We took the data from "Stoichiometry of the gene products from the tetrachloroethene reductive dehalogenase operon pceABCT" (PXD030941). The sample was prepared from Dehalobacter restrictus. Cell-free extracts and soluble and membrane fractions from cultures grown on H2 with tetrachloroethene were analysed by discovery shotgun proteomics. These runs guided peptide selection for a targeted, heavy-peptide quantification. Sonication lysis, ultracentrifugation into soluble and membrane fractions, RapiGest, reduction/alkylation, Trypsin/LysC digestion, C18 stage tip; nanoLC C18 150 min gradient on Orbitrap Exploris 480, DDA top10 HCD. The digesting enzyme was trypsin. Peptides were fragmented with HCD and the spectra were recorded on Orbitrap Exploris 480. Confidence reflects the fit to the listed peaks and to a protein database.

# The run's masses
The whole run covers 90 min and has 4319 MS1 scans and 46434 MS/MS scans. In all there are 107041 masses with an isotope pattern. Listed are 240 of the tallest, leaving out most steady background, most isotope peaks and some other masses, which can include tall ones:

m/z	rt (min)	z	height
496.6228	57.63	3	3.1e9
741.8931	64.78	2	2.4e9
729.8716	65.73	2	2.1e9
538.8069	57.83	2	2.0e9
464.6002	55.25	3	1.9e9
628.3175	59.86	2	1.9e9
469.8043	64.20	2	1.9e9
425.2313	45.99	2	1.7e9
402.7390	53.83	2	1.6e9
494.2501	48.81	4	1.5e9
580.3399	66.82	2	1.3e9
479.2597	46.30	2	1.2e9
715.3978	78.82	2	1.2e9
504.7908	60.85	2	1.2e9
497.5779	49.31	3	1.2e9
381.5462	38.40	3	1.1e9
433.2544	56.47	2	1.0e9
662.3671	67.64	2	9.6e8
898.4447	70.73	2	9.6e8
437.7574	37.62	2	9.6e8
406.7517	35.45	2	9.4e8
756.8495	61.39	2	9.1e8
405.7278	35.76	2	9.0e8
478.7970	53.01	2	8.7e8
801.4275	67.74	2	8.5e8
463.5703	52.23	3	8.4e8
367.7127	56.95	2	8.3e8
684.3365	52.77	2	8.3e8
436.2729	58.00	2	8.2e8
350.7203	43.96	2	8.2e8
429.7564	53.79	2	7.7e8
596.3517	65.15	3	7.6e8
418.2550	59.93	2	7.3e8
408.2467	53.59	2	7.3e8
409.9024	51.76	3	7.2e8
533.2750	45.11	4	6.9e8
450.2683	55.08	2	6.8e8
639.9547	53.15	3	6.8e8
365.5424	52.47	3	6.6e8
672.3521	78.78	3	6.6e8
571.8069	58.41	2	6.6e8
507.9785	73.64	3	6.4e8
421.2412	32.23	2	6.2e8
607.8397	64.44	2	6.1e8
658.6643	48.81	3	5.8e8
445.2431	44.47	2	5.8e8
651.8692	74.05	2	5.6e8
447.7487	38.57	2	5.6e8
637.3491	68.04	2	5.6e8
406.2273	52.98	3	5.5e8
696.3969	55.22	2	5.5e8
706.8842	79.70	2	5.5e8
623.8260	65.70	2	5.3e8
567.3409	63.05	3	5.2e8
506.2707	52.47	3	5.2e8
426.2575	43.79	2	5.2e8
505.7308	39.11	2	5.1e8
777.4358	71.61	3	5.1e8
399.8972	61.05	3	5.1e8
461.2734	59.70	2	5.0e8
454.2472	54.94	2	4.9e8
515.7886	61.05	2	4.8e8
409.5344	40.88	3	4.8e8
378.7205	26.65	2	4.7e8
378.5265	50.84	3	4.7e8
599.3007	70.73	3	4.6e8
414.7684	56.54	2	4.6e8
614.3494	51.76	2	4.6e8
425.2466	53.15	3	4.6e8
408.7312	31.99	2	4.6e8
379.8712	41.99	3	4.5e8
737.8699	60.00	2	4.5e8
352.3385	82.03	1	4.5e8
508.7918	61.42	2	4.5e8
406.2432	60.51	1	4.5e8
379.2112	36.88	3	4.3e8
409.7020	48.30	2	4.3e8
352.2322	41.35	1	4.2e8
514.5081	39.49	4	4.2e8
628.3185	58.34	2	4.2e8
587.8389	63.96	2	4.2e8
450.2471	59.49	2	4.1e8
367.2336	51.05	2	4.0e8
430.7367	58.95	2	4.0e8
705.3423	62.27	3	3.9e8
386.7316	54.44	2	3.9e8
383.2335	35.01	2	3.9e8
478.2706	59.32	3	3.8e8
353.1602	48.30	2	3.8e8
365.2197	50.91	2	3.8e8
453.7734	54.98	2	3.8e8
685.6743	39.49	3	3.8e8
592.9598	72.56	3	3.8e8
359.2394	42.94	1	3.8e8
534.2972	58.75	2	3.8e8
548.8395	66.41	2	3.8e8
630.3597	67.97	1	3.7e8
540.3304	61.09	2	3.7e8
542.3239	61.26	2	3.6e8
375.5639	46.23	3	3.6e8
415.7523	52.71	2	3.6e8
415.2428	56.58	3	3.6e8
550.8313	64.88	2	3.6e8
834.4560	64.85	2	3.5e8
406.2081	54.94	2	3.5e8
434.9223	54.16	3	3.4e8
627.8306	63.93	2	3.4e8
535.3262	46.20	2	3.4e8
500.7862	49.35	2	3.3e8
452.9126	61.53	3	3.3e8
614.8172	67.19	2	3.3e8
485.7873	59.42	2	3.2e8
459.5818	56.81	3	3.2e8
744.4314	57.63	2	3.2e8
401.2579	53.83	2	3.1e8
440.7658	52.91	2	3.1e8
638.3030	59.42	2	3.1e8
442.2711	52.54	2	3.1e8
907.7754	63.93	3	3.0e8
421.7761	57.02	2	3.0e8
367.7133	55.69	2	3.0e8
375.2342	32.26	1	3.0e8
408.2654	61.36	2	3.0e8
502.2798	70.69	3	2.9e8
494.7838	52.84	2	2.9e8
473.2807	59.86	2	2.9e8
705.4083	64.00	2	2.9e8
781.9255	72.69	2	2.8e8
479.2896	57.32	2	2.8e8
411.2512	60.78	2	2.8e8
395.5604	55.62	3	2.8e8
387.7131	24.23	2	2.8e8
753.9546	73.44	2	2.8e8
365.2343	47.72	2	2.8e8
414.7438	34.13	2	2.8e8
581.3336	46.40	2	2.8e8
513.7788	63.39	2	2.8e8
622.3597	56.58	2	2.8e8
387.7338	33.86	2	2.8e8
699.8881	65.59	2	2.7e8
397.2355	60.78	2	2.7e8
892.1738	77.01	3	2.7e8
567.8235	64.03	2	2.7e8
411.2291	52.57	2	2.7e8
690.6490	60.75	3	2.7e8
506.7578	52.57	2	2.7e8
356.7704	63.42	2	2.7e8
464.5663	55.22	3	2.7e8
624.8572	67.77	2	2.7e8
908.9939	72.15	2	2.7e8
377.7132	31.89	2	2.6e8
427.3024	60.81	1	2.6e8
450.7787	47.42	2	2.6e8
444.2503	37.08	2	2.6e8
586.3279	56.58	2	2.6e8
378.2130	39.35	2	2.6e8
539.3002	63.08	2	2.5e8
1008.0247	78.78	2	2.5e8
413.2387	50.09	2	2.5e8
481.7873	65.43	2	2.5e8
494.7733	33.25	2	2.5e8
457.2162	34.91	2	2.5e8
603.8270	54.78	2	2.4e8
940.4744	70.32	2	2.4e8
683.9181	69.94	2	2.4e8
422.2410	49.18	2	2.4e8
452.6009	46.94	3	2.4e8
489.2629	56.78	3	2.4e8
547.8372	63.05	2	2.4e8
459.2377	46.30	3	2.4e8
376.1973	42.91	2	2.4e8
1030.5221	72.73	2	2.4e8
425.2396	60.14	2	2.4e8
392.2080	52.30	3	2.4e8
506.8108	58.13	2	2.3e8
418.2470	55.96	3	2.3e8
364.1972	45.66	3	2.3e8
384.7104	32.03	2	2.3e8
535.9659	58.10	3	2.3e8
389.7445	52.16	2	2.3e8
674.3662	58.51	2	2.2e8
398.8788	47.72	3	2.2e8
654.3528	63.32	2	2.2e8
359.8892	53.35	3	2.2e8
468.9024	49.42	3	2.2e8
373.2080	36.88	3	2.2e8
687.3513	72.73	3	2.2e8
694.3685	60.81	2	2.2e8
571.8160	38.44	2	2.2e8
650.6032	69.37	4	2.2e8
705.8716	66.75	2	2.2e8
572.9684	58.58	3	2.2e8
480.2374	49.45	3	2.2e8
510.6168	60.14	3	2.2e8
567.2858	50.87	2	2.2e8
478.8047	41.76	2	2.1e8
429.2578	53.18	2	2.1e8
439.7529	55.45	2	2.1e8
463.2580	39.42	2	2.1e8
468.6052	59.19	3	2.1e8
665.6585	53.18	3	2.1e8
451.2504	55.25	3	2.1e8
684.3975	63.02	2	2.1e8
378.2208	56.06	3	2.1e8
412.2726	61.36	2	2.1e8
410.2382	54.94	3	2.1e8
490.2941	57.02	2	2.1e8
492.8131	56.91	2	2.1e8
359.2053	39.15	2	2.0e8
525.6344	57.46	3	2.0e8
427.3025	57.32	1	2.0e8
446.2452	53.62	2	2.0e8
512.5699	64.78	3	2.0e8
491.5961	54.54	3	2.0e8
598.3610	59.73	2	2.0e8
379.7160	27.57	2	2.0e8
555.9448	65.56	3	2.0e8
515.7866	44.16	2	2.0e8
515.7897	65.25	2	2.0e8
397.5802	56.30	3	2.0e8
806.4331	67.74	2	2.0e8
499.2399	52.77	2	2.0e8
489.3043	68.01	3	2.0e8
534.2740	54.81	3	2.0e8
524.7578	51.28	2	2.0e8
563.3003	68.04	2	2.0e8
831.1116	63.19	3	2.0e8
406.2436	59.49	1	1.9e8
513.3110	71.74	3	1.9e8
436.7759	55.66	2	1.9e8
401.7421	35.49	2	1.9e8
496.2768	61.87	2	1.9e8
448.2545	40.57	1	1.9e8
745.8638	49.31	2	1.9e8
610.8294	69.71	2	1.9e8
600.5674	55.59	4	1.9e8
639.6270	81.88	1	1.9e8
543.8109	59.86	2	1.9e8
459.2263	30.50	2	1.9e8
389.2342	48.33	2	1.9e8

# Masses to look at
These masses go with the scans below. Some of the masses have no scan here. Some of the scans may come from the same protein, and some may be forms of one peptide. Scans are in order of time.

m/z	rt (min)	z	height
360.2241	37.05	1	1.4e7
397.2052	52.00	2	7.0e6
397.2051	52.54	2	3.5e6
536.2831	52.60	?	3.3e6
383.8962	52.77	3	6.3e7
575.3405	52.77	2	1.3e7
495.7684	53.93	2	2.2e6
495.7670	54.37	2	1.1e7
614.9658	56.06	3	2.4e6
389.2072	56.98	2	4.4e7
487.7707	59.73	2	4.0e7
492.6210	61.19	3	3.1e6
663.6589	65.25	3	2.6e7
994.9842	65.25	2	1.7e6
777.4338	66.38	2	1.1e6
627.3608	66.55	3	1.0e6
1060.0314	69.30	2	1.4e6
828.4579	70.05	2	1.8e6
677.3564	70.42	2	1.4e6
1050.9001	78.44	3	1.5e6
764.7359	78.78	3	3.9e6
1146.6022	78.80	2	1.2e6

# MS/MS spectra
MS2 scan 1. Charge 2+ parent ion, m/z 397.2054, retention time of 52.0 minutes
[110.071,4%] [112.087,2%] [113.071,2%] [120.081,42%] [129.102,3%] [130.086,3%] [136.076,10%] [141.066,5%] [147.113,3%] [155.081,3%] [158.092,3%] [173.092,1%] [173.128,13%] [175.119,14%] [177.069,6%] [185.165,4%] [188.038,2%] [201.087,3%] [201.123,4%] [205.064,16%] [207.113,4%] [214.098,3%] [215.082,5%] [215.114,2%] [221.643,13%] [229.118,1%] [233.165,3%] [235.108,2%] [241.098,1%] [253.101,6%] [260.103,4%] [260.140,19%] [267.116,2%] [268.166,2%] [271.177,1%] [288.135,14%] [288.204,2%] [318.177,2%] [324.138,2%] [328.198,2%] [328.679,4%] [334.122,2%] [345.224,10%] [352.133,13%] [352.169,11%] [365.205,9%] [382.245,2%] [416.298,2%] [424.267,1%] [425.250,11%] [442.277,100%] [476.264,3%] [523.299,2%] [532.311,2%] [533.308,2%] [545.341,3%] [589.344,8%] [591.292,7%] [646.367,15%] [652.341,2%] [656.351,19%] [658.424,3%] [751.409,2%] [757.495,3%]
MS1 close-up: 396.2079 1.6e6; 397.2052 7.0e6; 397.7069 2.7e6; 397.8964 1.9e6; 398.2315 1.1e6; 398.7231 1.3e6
Candidate: M[Oxidation]GFPGLR
Conf.: 99%
Also possible: none in contention
Fragment matches: y4 = 442.277; F immonium = 120.081; b2 = 205.064; y6 = 646.367; y1 = 175.119; b3-CH4SO = 288.135; y4++ = 221.643; b3 = 352.133; y4-NH3 = 425.250; y3 = 345.224; prec-CH4SO++ = 365.205; y5 = 589.344; a2 = 177.069; b2-CH4SO = 141.066; internal-PG = 155.081; y1-NH3 = 158.092; a3 = 324.138; R-NH3 immonium = 112.087; internal-PGL = 268.166; y2 = 288.204; b3-H2O = 334.122; y3-NH3 = 328.198; y2-NH3 = 271.177; y4-H2O = 424.267
Probably mixed in: AYAEVLELRK (3+), giving y1 = 147.113; b2 = 235.108; y3 = 416.298; y4 = 545.341; y5 = 658.424; y6 = 757.495

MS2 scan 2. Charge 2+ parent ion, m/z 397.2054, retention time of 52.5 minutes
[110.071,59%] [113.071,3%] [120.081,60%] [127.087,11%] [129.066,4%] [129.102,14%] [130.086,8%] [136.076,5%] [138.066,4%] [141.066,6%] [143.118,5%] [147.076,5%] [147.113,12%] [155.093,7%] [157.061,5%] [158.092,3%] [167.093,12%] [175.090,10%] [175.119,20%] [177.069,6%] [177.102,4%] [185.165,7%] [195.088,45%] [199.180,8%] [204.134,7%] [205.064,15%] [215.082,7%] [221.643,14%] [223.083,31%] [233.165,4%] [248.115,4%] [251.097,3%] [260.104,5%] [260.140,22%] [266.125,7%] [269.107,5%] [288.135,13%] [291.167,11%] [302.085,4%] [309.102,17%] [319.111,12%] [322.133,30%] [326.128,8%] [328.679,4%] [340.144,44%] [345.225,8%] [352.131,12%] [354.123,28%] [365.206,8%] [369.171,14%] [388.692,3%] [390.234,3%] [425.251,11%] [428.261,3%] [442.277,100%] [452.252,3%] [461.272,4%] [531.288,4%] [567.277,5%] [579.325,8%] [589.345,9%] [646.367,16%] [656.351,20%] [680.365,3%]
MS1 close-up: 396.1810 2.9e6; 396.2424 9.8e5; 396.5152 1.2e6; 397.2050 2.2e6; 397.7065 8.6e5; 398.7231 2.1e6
Same precursor as scan 1 and at about the same time. Shared peaks include that scan's b2, b3, y1, y3, y4, y4++, y5 and y6.
Candidate: M[Oxidation]GFPGLR
Conf.: 99%
Also possible: none in contention
Fragment matches: y4 = 442.277; F immonium = 120.081; y1 = 175.119; y6 = 646.367; b2 = 205.064; y4++ = 221.643; b3-CH4SO = 288.135; b3 = 352.131; y4-NH3 = 425.251; y5 = 589.345; y3 = 345.225; prec-CH4SO++ = 365.206; b2-CH4SO = 141.066; a2 = 177.069; y1-NH3 = 158.092; prec-NH3++ = 388.692

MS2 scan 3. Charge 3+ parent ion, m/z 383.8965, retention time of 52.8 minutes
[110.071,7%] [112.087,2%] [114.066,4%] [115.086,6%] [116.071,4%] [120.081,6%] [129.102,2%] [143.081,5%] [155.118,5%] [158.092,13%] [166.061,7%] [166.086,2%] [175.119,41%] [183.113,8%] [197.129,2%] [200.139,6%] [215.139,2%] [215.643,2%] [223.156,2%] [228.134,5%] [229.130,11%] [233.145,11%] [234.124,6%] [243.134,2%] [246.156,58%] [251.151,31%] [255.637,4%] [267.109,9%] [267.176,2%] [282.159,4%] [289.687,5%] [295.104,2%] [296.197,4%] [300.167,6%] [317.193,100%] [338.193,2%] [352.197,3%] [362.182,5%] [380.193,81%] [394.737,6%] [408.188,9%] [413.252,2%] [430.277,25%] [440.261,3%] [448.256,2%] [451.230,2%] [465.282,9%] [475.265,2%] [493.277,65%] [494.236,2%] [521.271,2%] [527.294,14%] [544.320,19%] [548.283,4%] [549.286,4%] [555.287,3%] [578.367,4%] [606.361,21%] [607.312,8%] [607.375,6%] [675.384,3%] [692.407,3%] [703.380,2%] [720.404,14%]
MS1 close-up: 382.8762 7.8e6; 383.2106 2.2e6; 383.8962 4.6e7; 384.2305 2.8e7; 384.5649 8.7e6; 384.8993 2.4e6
Candidate: IHEILNIAAR
Conf.: 99%
Also possible: none in contention
Fragment matches: y3 = 317.193; b3 = 380.193; b4 = 493.277; y2 = 246.156; y1 = 175.119; b2 = 251.151; y4 = 430.277; b5 = 606.361; y5 = 544.320; b6 = 720.404; y5-NH3 = 527.294; y1-NH3 = 158.092; y2-NH3 = 229.130; a4 = 465.282; internal-HE = 267.109; H immonium = 110.071; y3-NH3 = 300.167; internal-LN-CO = 200.139; internal-AA-CO = 115.086; b3-H2O = 362.182; internal-AA = 143.081; internal-LN = 228.134; a5 = 578.367; a3 = 352.197; a6 = 692.407; b4-H2O = 475.265; a2 = 223.156; R-NH3 immonium = 112.087; y4-NH3 = 413.252; y4++ = 215.643; b6-NH3 = 703.380; internal-EI = 243.134; internal-EI-CO = 215.139

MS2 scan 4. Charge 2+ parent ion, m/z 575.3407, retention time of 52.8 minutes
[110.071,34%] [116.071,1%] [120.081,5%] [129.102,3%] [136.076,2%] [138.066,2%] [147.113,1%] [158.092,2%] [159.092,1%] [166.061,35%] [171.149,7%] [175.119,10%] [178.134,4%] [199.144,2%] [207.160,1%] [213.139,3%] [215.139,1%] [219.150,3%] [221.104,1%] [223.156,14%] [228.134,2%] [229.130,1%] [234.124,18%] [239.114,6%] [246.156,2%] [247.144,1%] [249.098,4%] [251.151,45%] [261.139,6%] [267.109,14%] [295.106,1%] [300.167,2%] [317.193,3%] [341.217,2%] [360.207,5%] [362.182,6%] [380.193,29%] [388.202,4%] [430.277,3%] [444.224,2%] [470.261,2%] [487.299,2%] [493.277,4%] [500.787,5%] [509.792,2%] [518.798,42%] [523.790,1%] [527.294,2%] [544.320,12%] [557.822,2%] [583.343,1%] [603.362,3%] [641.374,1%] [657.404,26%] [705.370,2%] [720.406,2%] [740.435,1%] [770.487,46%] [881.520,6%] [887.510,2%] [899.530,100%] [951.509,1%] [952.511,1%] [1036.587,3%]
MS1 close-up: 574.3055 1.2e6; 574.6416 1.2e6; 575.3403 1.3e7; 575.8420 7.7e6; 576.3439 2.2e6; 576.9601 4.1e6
The same neutral mass as scan 3, at another charge and at about the same time. Recurring here: scan 3's b3, b4, b6, y1, y2, y3, y4 and y5.
Candidate: IHEILNIAAR
Conf.: 99%
Also possible: none in contention
Fragment matches: y8 = 899.530; y7 = 770.487; b2 = 251.151; y9++ = 518.798; H immonium = 110.071; b3 = 380.193; y6 = 657.404; a2 = 223.156; internal-HE = 267.109; y5 = 544.320; y1 = 175.119; b3-H2O = 362.182; internal-HE-CO = 239.114; y8-H2O = 881.520; b4 = 493.277; internal-HE-H2O = 249.098; y3 = 317.193; y9 = 1036.587; y4 = 430.277; internal-ILN = 341.217; b6 = 720.406; y9-H2O++ = 509.792; internal-EILN = 470.261; y3-NH3 = 300.167; y1-NH3 = 158.092; internal-LN = 228.134; y2 = 246.156; y5-NH3 = 527.294; y2-NH3 = 229.130

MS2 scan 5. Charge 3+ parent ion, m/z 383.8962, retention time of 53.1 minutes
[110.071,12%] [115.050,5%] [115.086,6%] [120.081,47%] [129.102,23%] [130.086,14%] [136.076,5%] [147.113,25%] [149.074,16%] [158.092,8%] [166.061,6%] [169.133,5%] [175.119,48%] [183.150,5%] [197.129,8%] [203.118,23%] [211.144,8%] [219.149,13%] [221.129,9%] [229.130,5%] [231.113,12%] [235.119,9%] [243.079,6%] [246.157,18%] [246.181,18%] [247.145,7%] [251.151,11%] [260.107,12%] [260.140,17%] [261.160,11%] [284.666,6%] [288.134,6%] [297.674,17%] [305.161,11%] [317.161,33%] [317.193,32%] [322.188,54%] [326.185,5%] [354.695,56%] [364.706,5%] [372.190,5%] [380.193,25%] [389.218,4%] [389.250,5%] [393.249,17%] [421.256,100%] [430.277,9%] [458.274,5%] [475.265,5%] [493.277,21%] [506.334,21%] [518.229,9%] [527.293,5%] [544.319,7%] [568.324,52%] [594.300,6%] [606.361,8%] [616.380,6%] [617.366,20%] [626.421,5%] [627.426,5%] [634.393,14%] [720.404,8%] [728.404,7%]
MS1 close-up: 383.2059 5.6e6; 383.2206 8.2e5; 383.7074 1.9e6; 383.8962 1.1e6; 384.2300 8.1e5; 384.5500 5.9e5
The same neutral mass as scan 4, in a different charge state and at about the same time. The peaks in common include that scan's b3, b4, b6, y1, y2, y3, y4 and y5.
Candidate: IHEILNIAAR
Conf.: 99%
Also possible: none in contention
Fragment matches: y1 = 175.119; y3 = 317.193; b3 = 380.193; b4 = 493.277; y2 = 246.157; H immonium = 110.071; b2 = 251.151; y4 = 430.277; y1-NH3 = 158.092; b5 = 606.361; b6 = 720.404; y5 = 544.319; b4++ = 247.145; y2-NH3 = 229.130; y5-NH3 = 527.293; b4-H2O = 475.265

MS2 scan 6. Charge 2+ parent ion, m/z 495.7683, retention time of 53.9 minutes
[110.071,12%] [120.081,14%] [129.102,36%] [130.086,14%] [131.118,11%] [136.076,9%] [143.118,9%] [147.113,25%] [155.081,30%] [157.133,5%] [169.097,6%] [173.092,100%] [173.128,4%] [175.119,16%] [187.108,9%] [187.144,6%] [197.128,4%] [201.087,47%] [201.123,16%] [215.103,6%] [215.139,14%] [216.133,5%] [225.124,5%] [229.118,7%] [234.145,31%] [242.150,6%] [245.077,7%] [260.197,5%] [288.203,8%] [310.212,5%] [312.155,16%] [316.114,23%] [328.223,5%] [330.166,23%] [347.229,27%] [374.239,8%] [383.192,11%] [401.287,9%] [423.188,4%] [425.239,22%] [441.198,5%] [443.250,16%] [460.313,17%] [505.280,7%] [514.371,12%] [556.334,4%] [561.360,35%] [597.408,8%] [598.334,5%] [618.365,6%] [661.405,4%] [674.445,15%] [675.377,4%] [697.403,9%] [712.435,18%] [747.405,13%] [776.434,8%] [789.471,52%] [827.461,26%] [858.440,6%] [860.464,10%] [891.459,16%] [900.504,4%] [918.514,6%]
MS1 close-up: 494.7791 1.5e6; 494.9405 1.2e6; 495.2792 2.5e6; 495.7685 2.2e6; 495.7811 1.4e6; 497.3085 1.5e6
Candidate: VDDM[Oxidation]LIIR
Conf.: 90%
Also possible: none in contention
Fragment matches: y7-CH4SO = 827.461; y6-CH4SO = 712.435; y7 = 891.459; y1 = 175.119; y4 = 514.371; y3 = 401.287; a2 = 187.108; y6 = 776.434; y5-CH4SO = 597.408; y2 = 288.203; b2 = 215.103; y5 = 661.405

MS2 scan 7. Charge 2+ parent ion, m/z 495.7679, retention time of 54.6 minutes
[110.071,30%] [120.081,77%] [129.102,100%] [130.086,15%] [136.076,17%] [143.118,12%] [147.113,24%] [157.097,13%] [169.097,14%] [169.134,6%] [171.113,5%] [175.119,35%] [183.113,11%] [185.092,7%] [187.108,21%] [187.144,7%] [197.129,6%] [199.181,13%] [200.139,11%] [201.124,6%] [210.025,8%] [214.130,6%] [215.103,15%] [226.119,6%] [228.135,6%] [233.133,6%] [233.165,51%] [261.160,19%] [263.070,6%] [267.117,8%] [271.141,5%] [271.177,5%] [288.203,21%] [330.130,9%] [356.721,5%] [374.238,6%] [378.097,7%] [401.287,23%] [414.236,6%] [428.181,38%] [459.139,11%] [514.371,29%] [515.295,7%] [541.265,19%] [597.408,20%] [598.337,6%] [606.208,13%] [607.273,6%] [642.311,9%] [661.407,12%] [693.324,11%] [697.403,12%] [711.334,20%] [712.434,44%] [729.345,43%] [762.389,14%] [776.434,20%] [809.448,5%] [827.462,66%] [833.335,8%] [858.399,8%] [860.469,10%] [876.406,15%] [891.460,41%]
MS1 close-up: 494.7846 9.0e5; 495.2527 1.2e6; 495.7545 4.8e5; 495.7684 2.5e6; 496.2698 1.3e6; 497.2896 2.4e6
The same precursor as scan 6. Recurring here: that scan's b2, y1, y2, y3, y4, y5, y6 and y7.
Candidate: VDDM[Oxidation]LIIR
Conf.: 99%
Also possible: none in contention
Fragment matches: y7-CH4SO = 827.462; y6-CH4SO = 712.434; y7 = 891.460; y1 = 175.119; y4 = 514.371; y3 = 401.287; a2 = 187.108; y2 = 288.203; y6 = 776.434; y5-CH4SO = 597.408; b2 = 215.103; y5 = 661.407; b3 = 330.130; internal-DDM[Oxidation] = 378.097; y2-NH3 = 271.177

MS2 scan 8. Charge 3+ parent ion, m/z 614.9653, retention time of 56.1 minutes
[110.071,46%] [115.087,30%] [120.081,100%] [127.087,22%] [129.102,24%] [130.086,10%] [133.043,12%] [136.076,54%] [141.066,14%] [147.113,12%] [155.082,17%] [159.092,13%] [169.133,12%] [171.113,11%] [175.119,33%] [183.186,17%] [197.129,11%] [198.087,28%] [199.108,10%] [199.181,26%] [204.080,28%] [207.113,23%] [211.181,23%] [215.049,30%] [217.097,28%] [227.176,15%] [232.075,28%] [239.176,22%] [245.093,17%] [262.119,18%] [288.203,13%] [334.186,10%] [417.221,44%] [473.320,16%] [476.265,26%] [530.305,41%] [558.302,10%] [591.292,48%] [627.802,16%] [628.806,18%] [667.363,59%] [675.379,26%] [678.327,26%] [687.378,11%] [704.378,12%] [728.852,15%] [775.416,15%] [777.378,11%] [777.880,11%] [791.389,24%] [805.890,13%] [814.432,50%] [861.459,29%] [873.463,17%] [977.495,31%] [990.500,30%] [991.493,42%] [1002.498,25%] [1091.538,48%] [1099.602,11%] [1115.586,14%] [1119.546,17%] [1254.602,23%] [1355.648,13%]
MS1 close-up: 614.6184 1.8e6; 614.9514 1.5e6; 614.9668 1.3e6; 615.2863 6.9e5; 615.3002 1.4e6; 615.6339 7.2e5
Candidate: FNPVEHQSEAIDAMVR
Conf.: 99%
Also possible: none in contention
Fragment matches: F immonium = 120.081; y5 = 591.292; H immonium = 110.071; y9 = 991.493; y1 = 175.119; y4 = 476.265; y14++ = 791.389; b2 = 262.119; y11++ = 628.806; y10 = 1119.546; b2-NH3 = 245.093; y7 = 775.416; y6 = 704.378

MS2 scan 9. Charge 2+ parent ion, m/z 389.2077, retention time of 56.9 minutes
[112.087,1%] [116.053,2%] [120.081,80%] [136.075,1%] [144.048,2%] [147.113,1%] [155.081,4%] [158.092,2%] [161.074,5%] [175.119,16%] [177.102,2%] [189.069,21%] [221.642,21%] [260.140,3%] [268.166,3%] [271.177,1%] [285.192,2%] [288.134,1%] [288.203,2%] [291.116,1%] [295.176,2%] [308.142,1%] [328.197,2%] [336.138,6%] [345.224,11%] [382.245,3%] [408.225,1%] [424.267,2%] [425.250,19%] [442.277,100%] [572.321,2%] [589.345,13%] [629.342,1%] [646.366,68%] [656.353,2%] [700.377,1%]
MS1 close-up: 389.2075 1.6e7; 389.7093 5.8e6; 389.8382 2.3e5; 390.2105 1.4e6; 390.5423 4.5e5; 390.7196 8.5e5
Against scan 1, this peptide measures about 16.00 Da lighter. The peaks in common include scan 1's y1, y2, y3, y4, y4++, y5 and y6. Moved by the same mass: scan 1's b2 to 189.069, b3 to 336.138.
Candidate: MGFPGLR
Conf.: 99%
Also possible: none in contention
Fragment matches: y4 = 442.277; F immonium = 120.081; y6 = 646.366; y4++ = 221.642; b2 = 189.069; y4-NH3 = 425.250; y1 = 175.119; y5 = 589.345; y3 = 345.224; b3 = 336.138; a2 = 161.074; internal-PG = 155.081; internal-PGL = 268.166; y1-NH3 = 158.092; y5++ = 295.176; y3-NH3 = 328.197; y4-H2O = 424.267; y2 = 288.203; y5-NH3 = 572.321; y2-NH3 = 271.177; a3 = 308.142; y6-NH3 = 629.342; R-NH3 immonium = 112.087

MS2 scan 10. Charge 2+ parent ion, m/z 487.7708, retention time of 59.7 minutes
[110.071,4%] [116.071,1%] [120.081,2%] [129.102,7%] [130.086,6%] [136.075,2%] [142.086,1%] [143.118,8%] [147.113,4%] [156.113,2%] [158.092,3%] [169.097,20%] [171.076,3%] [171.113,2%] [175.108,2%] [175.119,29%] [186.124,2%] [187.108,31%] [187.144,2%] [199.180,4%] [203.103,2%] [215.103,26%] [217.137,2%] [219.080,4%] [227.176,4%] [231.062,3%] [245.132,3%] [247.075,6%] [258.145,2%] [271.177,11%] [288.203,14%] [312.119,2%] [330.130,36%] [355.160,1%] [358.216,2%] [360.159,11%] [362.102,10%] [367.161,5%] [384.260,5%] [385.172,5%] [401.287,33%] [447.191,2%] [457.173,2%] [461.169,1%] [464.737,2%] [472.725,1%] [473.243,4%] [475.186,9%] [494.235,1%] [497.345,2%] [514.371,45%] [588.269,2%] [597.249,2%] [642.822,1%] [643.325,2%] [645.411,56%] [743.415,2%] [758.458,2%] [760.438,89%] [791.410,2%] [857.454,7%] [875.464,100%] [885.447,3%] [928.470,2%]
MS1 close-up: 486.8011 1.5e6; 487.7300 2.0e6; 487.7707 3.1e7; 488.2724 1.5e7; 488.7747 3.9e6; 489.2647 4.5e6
Compared with scan 7, this peptide measures about 15.99 Da lighter. Recurring here: that scan's b2, b3, y1, y2, y3 and y4. Moved by the same mass: scan 7's y5 to 645.411, y6 to 760.438, y7 to 875.464.
Candidate: VDDMLIIR
Conf.: 99%
Also possible: none in contention
Fragment matches: y7 = 875.464; y6 = 760.438; y5 = 645.411; y4 = 514.371; b3 = 330.130; y3 = 401.287; a2 = 187.108; y1 = 175.119; b2 = 215.103; y2 = 288.203; y2-NH3 = 271.177; internal-DML = 360.159; internal-DDM = 362.102; internal-DDML = 475.186; y7-H2O = 857.454; internal-DM = 247.075; y3-NH3 = 384.260; internal-DM-CO = 219.080; internal-LI-CO = 199.180; internal-LI = 227.176; internal-DMLI = 473.243; internal-ML = 245.132; internal-DD = 231.062; y1-NH3 = 158.092; b3-H2O = 312.119; internal-MLI = 358.216; y6-NH3 = 743.415; y4-NH3 = 497.345; internal-ML-CO = 217.137; b4 = 461.169

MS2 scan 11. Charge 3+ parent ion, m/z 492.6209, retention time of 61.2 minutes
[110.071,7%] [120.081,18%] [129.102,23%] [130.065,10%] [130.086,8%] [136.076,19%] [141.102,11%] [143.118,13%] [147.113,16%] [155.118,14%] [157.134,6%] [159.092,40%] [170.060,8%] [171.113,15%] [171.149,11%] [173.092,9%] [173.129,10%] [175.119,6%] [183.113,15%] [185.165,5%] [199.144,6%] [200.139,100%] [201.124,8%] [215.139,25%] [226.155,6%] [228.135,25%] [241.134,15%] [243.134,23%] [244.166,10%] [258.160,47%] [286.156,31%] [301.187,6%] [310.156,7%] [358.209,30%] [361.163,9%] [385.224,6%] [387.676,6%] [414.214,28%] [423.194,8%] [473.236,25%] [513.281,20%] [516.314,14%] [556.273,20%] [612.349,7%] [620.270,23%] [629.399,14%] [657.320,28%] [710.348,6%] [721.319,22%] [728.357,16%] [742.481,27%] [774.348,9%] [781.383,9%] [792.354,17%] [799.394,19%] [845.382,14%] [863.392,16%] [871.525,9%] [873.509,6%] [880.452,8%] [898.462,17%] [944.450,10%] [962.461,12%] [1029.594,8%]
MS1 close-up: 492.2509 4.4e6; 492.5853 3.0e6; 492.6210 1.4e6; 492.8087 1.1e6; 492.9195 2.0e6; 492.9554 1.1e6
Candidate: no reliable match

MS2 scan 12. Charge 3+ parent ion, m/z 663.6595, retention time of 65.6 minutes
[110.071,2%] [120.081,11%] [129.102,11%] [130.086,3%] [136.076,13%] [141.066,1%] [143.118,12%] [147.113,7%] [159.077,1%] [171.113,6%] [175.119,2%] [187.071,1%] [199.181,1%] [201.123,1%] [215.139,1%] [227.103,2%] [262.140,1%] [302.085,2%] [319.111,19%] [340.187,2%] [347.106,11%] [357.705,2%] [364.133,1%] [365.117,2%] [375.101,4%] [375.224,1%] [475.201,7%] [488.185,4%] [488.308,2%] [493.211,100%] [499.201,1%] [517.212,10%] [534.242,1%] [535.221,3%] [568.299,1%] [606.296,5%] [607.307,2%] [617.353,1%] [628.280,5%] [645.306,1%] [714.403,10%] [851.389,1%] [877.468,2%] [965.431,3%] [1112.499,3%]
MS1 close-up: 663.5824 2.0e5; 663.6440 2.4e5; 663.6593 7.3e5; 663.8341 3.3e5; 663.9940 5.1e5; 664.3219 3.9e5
Candidate: GEGLHIDENFYPEILDK
Conf.: 99%
Also possible: none in contention
Fragment matches: Y immonium = 136.076; y1-H2O = 129.102; F immonium = 120.081; y6 = 714.403; y1 = 147.113; b9 = 965.431; y1-NH3 = 130.086; b10 = 1112.499; H immonium = 110.071; internal-PEI = 340.187; y6++ = 357.705; y4 = 488.308; y7 = 877.468; y3 = 375.224; internal-PEILD = 568.299; y5 = 617.353; y2 = 262.140; b8 = 851.389; a2 = 159.077; b2 = 187.071

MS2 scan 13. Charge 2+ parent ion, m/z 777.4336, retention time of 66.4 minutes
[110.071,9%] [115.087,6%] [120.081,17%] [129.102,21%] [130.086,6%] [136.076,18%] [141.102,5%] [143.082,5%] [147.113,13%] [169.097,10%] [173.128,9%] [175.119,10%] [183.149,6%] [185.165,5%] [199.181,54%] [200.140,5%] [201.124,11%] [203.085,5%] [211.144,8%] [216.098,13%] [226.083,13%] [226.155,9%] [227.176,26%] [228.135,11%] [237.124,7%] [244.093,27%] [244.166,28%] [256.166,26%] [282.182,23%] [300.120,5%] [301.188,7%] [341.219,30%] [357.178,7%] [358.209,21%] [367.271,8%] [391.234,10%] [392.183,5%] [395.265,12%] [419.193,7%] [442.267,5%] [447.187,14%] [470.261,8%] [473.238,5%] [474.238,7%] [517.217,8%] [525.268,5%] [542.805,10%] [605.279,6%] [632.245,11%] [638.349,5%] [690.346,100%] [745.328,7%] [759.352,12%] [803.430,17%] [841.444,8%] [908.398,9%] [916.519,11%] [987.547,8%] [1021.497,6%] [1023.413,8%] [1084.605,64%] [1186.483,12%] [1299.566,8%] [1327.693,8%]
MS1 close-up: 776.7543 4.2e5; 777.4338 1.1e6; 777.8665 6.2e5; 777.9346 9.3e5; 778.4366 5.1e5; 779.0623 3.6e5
Candidate: LINEPALIPSDFPK
Conf.: 99%
Also possible: none in contention
Fragment matches: y6 = 690.346; y10 = 1084.605; a2 = 199.181; b3 = 341.219; y2 = 244.166; internal-NE = 244.093; b2 = 227.176; internal-PAL = 282.182; y1-H2O = 129.102; y7 = 803.430; F immonium = 120.081; internal-PSDF = 447.187; internal-NE-H2O = 226.083; y1 = 147.113; internal-NE-CO = 216.098; internal-PALI = 395.265; y8 = 916.519; internal-IN = 228.135; y3 = 391.234; internal-PA = 169.097; y10++ = 542.805; y2-H2O = 226.155; internal-IP = 211.144; b4 = 470.261; y9 = 987.547; y12 = 1327.693; internal-INE = 357.178; y1-NH3 = 130.086; internal-IP-CO = 183.149; b6 = 638.349; internal-PA-CO = 141.102; internal-PSD = 300.120; internal-IN-CO = 200.140; a4 = 442.267

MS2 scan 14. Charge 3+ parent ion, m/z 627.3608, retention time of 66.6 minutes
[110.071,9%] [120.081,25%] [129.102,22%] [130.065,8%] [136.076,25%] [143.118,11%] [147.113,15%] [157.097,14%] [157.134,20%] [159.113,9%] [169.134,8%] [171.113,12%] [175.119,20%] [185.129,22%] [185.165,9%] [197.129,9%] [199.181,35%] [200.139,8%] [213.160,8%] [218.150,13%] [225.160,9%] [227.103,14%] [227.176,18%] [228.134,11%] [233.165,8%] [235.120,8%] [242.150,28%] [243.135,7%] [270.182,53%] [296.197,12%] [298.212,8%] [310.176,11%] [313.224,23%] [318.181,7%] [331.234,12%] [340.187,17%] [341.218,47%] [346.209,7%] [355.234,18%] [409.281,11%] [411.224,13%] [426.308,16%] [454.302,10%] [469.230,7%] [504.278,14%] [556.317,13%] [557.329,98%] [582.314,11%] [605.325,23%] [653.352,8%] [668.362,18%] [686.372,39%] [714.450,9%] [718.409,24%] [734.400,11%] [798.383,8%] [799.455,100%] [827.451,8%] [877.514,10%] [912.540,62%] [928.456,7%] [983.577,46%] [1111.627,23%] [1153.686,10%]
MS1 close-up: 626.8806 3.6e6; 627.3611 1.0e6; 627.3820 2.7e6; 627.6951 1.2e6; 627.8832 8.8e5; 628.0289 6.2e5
Candidate: ILSVGGIEPHYLIVVDR
Conf.: 85%
Also possible: none in contention
Fragment matches: a2 = 199.181; Y immonium = 136.076; y9 = 1111.627; y1 = 175.119; b2 = 227.176; y9++ = 556.317; b3-H2O = 296.197; y13++ = 734.400; y7 = 877.514; y6 = 714.450; H immonium = 110.071; y15++ = 827.451

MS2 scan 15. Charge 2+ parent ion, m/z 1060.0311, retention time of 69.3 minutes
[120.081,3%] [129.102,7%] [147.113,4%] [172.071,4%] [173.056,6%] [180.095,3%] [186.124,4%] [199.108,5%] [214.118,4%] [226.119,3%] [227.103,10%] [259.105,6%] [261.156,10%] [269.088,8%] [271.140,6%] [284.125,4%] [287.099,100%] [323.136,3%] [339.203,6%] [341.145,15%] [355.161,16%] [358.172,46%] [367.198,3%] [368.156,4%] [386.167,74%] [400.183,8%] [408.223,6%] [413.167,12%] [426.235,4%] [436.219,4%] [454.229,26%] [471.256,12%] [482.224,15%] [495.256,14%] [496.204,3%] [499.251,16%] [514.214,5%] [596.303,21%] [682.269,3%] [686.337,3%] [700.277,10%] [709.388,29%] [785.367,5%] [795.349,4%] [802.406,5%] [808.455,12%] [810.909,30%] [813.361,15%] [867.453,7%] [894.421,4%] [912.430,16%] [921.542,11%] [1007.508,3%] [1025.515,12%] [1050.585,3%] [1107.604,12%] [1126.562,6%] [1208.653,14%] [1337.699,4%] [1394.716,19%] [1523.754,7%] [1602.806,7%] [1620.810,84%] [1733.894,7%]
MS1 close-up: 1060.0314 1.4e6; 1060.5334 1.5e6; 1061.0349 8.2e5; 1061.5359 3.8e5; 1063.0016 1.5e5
Candidate: DGNVLPEGETGELVLTSFNK
Conf.: 99%
Also possible: none in contention
Fragment matches: b3 = 287.099; y15 = 1620.810; b4 = 386.167; a4 = 358.172; y15++ = 810.909; y6 = 709.388; b6 = 596.303; y13 = 1394.716; b5 = 499.251; b5-NH3 = 482.224; y11 = 1208.653; y4 = 495.256; a5 = 471.256; y7 = 808.455; y10 = 1107.604; internal-PEGE = 413.167; y8 = 921.542; internal-PE = 227.103; y2 = 261.156; b3-H2O = 269.088; y16 = 1733.894; y16++ = 867.453; y1-H2O = 129.102; y15-H2O = 1602.806; b15 = 1523.754; b2 = 173.056; internal-GNV = 271.140; a3 = 259.105; y3 = 408.223; internal-PEGET = 514.214; internal-PE-CO = 199.108; internal-GN = 172.071; internal-NV-CO = 186.124; internal-PEG = 284.125; y1 = 147.113; internal-NV = 214.118; y12 = 1337.699; b4-H2O = 368.156; F immonium = 120.081; y9 = 1050.585

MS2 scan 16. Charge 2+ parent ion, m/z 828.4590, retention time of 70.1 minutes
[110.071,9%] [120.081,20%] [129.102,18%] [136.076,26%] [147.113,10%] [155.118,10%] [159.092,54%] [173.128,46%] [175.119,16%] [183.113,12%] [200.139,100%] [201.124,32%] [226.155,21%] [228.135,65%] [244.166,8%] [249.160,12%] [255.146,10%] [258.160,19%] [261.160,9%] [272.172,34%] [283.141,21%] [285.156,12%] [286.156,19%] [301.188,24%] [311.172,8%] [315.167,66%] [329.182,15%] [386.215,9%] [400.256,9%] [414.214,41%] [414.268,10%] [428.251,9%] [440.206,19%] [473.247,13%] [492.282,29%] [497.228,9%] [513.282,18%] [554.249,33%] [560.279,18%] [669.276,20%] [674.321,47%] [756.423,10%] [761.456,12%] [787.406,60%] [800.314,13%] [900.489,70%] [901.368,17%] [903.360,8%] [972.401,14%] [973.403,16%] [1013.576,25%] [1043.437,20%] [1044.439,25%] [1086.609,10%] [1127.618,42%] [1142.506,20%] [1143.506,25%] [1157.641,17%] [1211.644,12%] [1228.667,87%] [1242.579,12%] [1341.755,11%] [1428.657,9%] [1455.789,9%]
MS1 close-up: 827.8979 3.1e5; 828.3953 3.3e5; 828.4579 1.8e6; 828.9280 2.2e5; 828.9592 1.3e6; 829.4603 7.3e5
Candidate: SINITNLLLNSSNPR
Conf.: 99%
Also possible: none in contention
Fragment matches: internal-IN-CO = 200.139; y11 = 1228.667; y8 = 900.489; b3 = 315.167; internal-IN = 228.135; y7 = 787.406; y6 = 674.321; a2 = 173.128; y10 = 1127.618; y2 = 272.172; b2 = 201.124; y9 = 1013.576; y5 = 560.279; y1 = 175.119; internal-NIT = 329.182; y4 = 473.247; y11-NH3 = 1211.644; b2-H2O = 183.113; y12 = 1341.755; y2-NH3 = 255.146; b7 = 756.423; a4 = 400.256; b4 = 428.251; y3 = 386.215; y13 = 1455.789; internal-NIT-H2O = 311.172

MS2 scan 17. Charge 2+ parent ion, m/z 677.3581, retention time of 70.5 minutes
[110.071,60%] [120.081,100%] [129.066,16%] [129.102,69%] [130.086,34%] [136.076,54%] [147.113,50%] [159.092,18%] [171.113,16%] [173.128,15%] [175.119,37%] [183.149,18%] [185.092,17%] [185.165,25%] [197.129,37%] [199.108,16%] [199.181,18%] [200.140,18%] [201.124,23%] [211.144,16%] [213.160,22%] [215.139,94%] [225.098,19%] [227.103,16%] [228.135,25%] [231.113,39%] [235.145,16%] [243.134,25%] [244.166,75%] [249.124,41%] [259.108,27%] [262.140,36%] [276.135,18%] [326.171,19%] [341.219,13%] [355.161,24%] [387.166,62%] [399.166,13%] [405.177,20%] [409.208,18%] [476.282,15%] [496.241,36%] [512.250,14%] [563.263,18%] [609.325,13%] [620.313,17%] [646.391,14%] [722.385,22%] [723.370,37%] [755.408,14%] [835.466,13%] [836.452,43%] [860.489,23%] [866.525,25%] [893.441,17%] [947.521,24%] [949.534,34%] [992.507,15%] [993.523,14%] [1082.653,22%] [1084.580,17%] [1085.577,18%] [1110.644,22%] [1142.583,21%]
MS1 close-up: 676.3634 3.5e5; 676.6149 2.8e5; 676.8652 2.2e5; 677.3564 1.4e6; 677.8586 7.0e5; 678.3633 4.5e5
Candidate: EFQLINISFDK
Conf.: 99%
Also possible: none in contention
Fragment matches: F immonium = 120.081; y1-H2O = 129.102; b3-H2O = 387.166; y1 = 147.113; y7 = 836.452; a2 = 249.124; y6 = 723.370; y2 = 262.140; y4 = 496.241; y8 = 949.534; y1-NH3 = 130.086; b2-H2O = 259.108; b3 = 405.177; y3 = 409.208; y5 = 609.325; internal-LIN = 341.219

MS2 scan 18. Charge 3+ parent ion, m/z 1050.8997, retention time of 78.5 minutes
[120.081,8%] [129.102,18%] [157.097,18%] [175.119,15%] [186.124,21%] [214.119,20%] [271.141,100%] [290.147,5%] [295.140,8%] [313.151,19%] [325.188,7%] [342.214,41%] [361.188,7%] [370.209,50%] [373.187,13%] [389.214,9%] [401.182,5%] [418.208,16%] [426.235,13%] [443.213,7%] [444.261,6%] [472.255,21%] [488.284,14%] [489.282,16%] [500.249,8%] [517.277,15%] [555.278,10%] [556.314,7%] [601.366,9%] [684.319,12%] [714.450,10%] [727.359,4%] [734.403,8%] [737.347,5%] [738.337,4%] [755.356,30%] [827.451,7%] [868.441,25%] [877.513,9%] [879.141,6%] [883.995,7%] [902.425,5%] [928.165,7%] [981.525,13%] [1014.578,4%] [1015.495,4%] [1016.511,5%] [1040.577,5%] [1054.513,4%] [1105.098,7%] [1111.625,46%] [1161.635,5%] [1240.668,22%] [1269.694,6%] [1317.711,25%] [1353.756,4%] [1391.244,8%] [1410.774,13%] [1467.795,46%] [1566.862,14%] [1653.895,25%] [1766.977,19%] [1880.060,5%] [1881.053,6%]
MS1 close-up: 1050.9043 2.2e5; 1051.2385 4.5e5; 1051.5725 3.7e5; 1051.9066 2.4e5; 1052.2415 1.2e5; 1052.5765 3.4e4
Relative to scan 14, this peptide measures about 1270.62 Da heavier. Shared peaks include scan 14's y1, y6, y7, y9, y9++, y13++ and y15++.
Candidate: GVNVFPSQIEEAILSVGGIEPHYLIVVDR
Conf.: 99%
Also possible: none in contention
Fragment matches: b3 = 271.141; b4 = 370.209; y13 = 1467.795; y9 = 1111.625; a4 = 342.214; y24++ = 1317.711; y15 = 1653.895; y10 = 1240.668; internal-VN-CO = 186.124; internal-VN = 214.119; internal-PSQ = 313.151; y16 = 1766.977; b2 = 157.097; a2 = 129.102; a5 = 489.282; y1 = 175.119; b5 = 517.277; y4 = 488.284; y14 = 1566.862; y12 = 1410.774; internal-PSQI = 426.235; internal-PSQIEE = 684.319; internal-PSQIE = 555.278; y6 = 714.450; y3 = 389.214; y5 = 601.366; y7 = 877.513; y25++ = 1391.244; b5-NH3 = 500.249; internal-PSQ-H2O = 295.140; y13++ = 734.403; F immonium = 120.081; y15++ = 827.451; y16++ = 883.995; internal-IEEA = 443.213; y20++ = 1105.098; y9++ = 556.314; internal-NVF = 361.188; y17 M+1 = 1881.053; y2 = 290.147; y17 = 1880.060; y21++ = 1161.635; y19++ = 1040.577; y8 = 1014.578; y11 = 1353.756; b10-NH3 = 1054.513

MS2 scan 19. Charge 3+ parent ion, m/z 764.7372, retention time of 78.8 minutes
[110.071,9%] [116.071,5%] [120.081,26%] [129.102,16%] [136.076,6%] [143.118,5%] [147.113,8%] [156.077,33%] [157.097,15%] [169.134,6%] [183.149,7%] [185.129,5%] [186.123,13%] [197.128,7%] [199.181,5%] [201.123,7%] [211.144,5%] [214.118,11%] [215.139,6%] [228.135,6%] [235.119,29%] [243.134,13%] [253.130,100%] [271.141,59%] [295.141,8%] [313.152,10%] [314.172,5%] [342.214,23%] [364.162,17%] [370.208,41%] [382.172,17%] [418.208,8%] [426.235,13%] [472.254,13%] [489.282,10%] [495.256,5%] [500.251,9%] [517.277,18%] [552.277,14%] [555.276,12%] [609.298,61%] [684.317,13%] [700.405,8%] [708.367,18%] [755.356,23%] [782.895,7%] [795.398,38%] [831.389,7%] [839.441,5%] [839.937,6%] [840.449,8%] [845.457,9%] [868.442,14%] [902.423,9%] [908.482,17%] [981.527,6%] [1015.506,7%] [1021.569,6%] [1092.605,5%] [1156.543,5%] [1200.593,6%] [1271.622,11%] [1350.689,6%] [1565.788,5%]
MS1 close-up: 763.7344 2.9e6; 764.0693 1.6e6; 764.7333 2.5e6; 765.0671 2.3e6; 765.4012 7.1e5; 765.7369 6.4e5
Relative to scan 18, the neutral mass is about 858.49 Da lighter. Shared peaks include scan 18's b2, b3, b4 and b5. Shifted by that mass: scan 18's y10 to 382.172 (y3 here), y11 to 495.256 (y4 here), y12 to 552.277 (y5 here), y13 to 609.298 (y6 here), y14 to 708.367 (y7 here).
Candidate: GVNVFPSQIEEAILSVGGIEPH
Conf.: 99%
Also possible: none in contention
Fragment matches: y2 = 253.130; y6 = 609.298; b3 = 271.141; b4 = 370.208; y8 = 795.398; y1 = 156.077; y2-H2O = 235.119; F immonium = 120.081; a4 = 342.214; y7 = 708.367; b5 = 517.277; y9 = 908.482; y3 = 382.172; y3-H2O = 364.162; a2 = 129.102; b2 = 157.097; y5 = 552.277; internal-PSQI = 426.235; internal-PSQIEE = 684.317; internal-VN-CO = 186.123; internal-IE = 243.134; internal-PSQIE = 555.276; internal-VN = 214.118; b12 = 1271.622; a5 = 489.282; internal-PSQ = 313.152; H immonium = 110.071; b5-NH3 = 500.251; internal-PSQ-H2O = 295.141; internal-LS = 201.123; y10 = 1021.569; y16++ = 839.937; internal-GGI = 228.135; internal-IE-CO = 215.139; b11 = 1200.593; y13 = 1350.689; y4 = 495.256; y11 = 1092.605; internal-EAI = 314.172; internal-AI = 185.129

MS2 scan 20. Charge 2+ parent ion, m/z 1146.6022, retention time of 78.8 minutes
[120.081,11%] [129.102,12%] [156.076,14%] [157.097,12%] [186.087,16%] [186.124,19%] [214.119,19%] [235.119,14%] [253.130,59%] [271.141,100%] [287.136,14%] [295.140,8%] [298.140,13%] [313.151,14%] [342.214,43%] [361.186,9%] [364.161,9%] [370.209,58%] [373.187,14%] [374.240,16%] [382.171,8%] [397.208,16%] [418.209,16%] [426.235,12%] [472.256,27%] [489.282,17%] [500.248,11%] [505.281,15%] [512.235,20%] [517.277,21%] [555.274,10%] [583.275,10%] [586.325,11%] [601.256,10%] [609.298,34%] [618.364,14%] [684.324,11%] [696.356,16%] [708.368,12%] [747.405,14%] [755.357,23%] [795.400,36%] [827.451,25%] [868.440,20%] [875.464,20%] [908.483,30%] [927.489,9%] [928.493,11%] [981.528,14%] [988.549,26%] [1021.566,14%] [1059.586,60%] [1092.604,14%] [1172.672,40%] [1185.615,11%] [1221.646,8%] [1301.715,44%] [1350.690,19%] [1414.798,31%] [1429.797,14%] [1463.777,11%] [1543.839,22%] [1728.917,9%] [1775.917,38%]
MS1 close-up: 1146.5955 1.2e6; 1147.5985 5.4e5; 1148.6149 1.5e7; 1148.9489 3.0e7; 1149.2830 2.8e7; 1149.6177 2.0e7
The same neutral mass as scan 19, in a different charge state and at about the same time. Shared peaks include that scan's y3, y6, y7, y8, y9, y10, y11 and y13.
Candidate: GVNVFPSQIEEAILSVGGIEPH
Conf.: 99%
Also possible: none in contention
Fragment matches: b3 = 271.141; y2 = 253.130; b4 = 370.209; a4 = 342.214; y17 = 1775.917; y8 = 795.400; y6 = 609.298; y9 = 908.483; b5 = 517.277; internal-VN = 214.119; y13 = 1350.690; internal-VN-CO = 186.124; a5 = 489.282; internal-GIEP = 397.208; internal-PSQ = 313.151; y10 = 1021.566; y2-H2O = 235.119; y11 = 1092.604; y1 = 156.076; y7 = 708.368; b2 = 157.097; a2 = 129.102; internal-PSQI = 426.235; y14 = 1463.777; internal-PSQIEE = 684.324; F immonium = 120.081; b5-NH3 = 500.248; internal-PSQIE = 555.274; internal-NVF = 361.186; y3-H2O = 364.161; y3 = 382.171; internal-PSQ-H2O = 295.140; y12 = 1221.646

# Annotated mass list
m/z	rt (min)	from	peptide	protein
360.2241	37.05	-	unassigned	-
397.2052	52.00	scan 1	M[Oxidation]GFPGLR	Phenylacetate-coenzyme A ligase (A0A857DII4)
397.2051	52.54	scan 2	M[Oxidation]GFPGLR	Phenylacetate-coenzyme A ligase (A0A857DII4)
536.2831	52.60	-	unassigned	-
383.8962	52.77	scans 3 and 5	IHEILNIAAR	Phenylacetate-coenzyme A ligase (A0A857DII4)
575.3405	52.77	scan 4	IHEILNIAAR	Phenylacetate-coenzyme A ligase (A0A857DII4)
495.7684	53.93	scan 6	VDDM[Oxidation]LIIR	Phenylacetate-coenzyme A ligase (A0A857DII4)
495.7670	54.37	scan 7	VDDM[Oxidation]LIIR	Phenylacetate-coenzyme A ligase (A0A857DII4)
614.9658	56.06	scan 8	FNPVEHQSEAIDAMVR	ParB/Sulfiredoxin domain-containing protein (A0A857DH36)
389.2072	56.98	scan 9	MGFPGLR	Phenylacetate-coenzyme A ligase (A0A857DII4)
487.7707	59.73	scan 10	VDDMLIIR	Phenylacetate-coenzyme A ligase (A0A857DII4)
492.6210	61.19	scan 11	unassigned	-
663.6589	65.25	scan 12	GEGLHIDENFYPEILDK	Phenylacetate-coenzyme A ligase (A0A857DII4)
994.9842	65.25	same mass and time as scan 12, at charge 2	GEGLHIDENFYPEILDK	Phenylacetate-coenzyme A ligase (A0A857DII4)
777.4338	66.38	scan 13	LINEPALIPSDFPK	ParB/Sulfiredoxin domain-containing protein (A0A857DH36)
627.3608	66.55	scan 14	ILSVGGIEPHYLIVVDR	Phenylacetate-coenzyme A ligase (A0A857DII4)
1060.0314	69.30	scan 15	DGNVLPEGETGELVLTSFNK	Phenylacetate-coenzyme A ligase (A0A857DII4)
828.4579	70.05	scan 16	SINITNLLLNSSNPR	ParB/Sulfiredoxin domain-containing protein (A0A857DH36)
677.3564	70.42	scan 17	EFQLINISFDK	ParB/Sulfiredoxin domain-containing protein (A0A857DH36)
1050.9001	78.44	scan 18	GVNVFPSQIEEAILSVGGIEPHYLIVVDR	Phenylacetate-coenzyme A ligase (A0A857DII4)
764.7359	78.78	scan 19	GVNVFPSQIEEAILSVGGIEPH	Phenylacetate-coenzyme A ligase (A0A857DII4)
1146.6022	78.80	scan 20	GVNVFPSQIEEAILSVGGIEPH	Phenylacetate-coenzyme A ligase (A0A857DII4)

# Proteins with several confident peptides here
- Scans 1, 2, 3, 4, 5, 6, 7, 9, 10, 12, 14, 15, 18, 19 and 20: 8 peptides of Phenylacetate-coenzyme A ligase (GQ588_11140, A0A857DII4). These scans cover residues 238-281, 311-347 and 383-392 of its 421 residues.
- Scans 8, 13, 16 and 17: 4 peptides of ParB/Sulfiredoxin domain-containing protein (GQ588_04895, A0A857DH36). These scans cover residues 8-38, 85-98 and 102-112 of its 220 residues.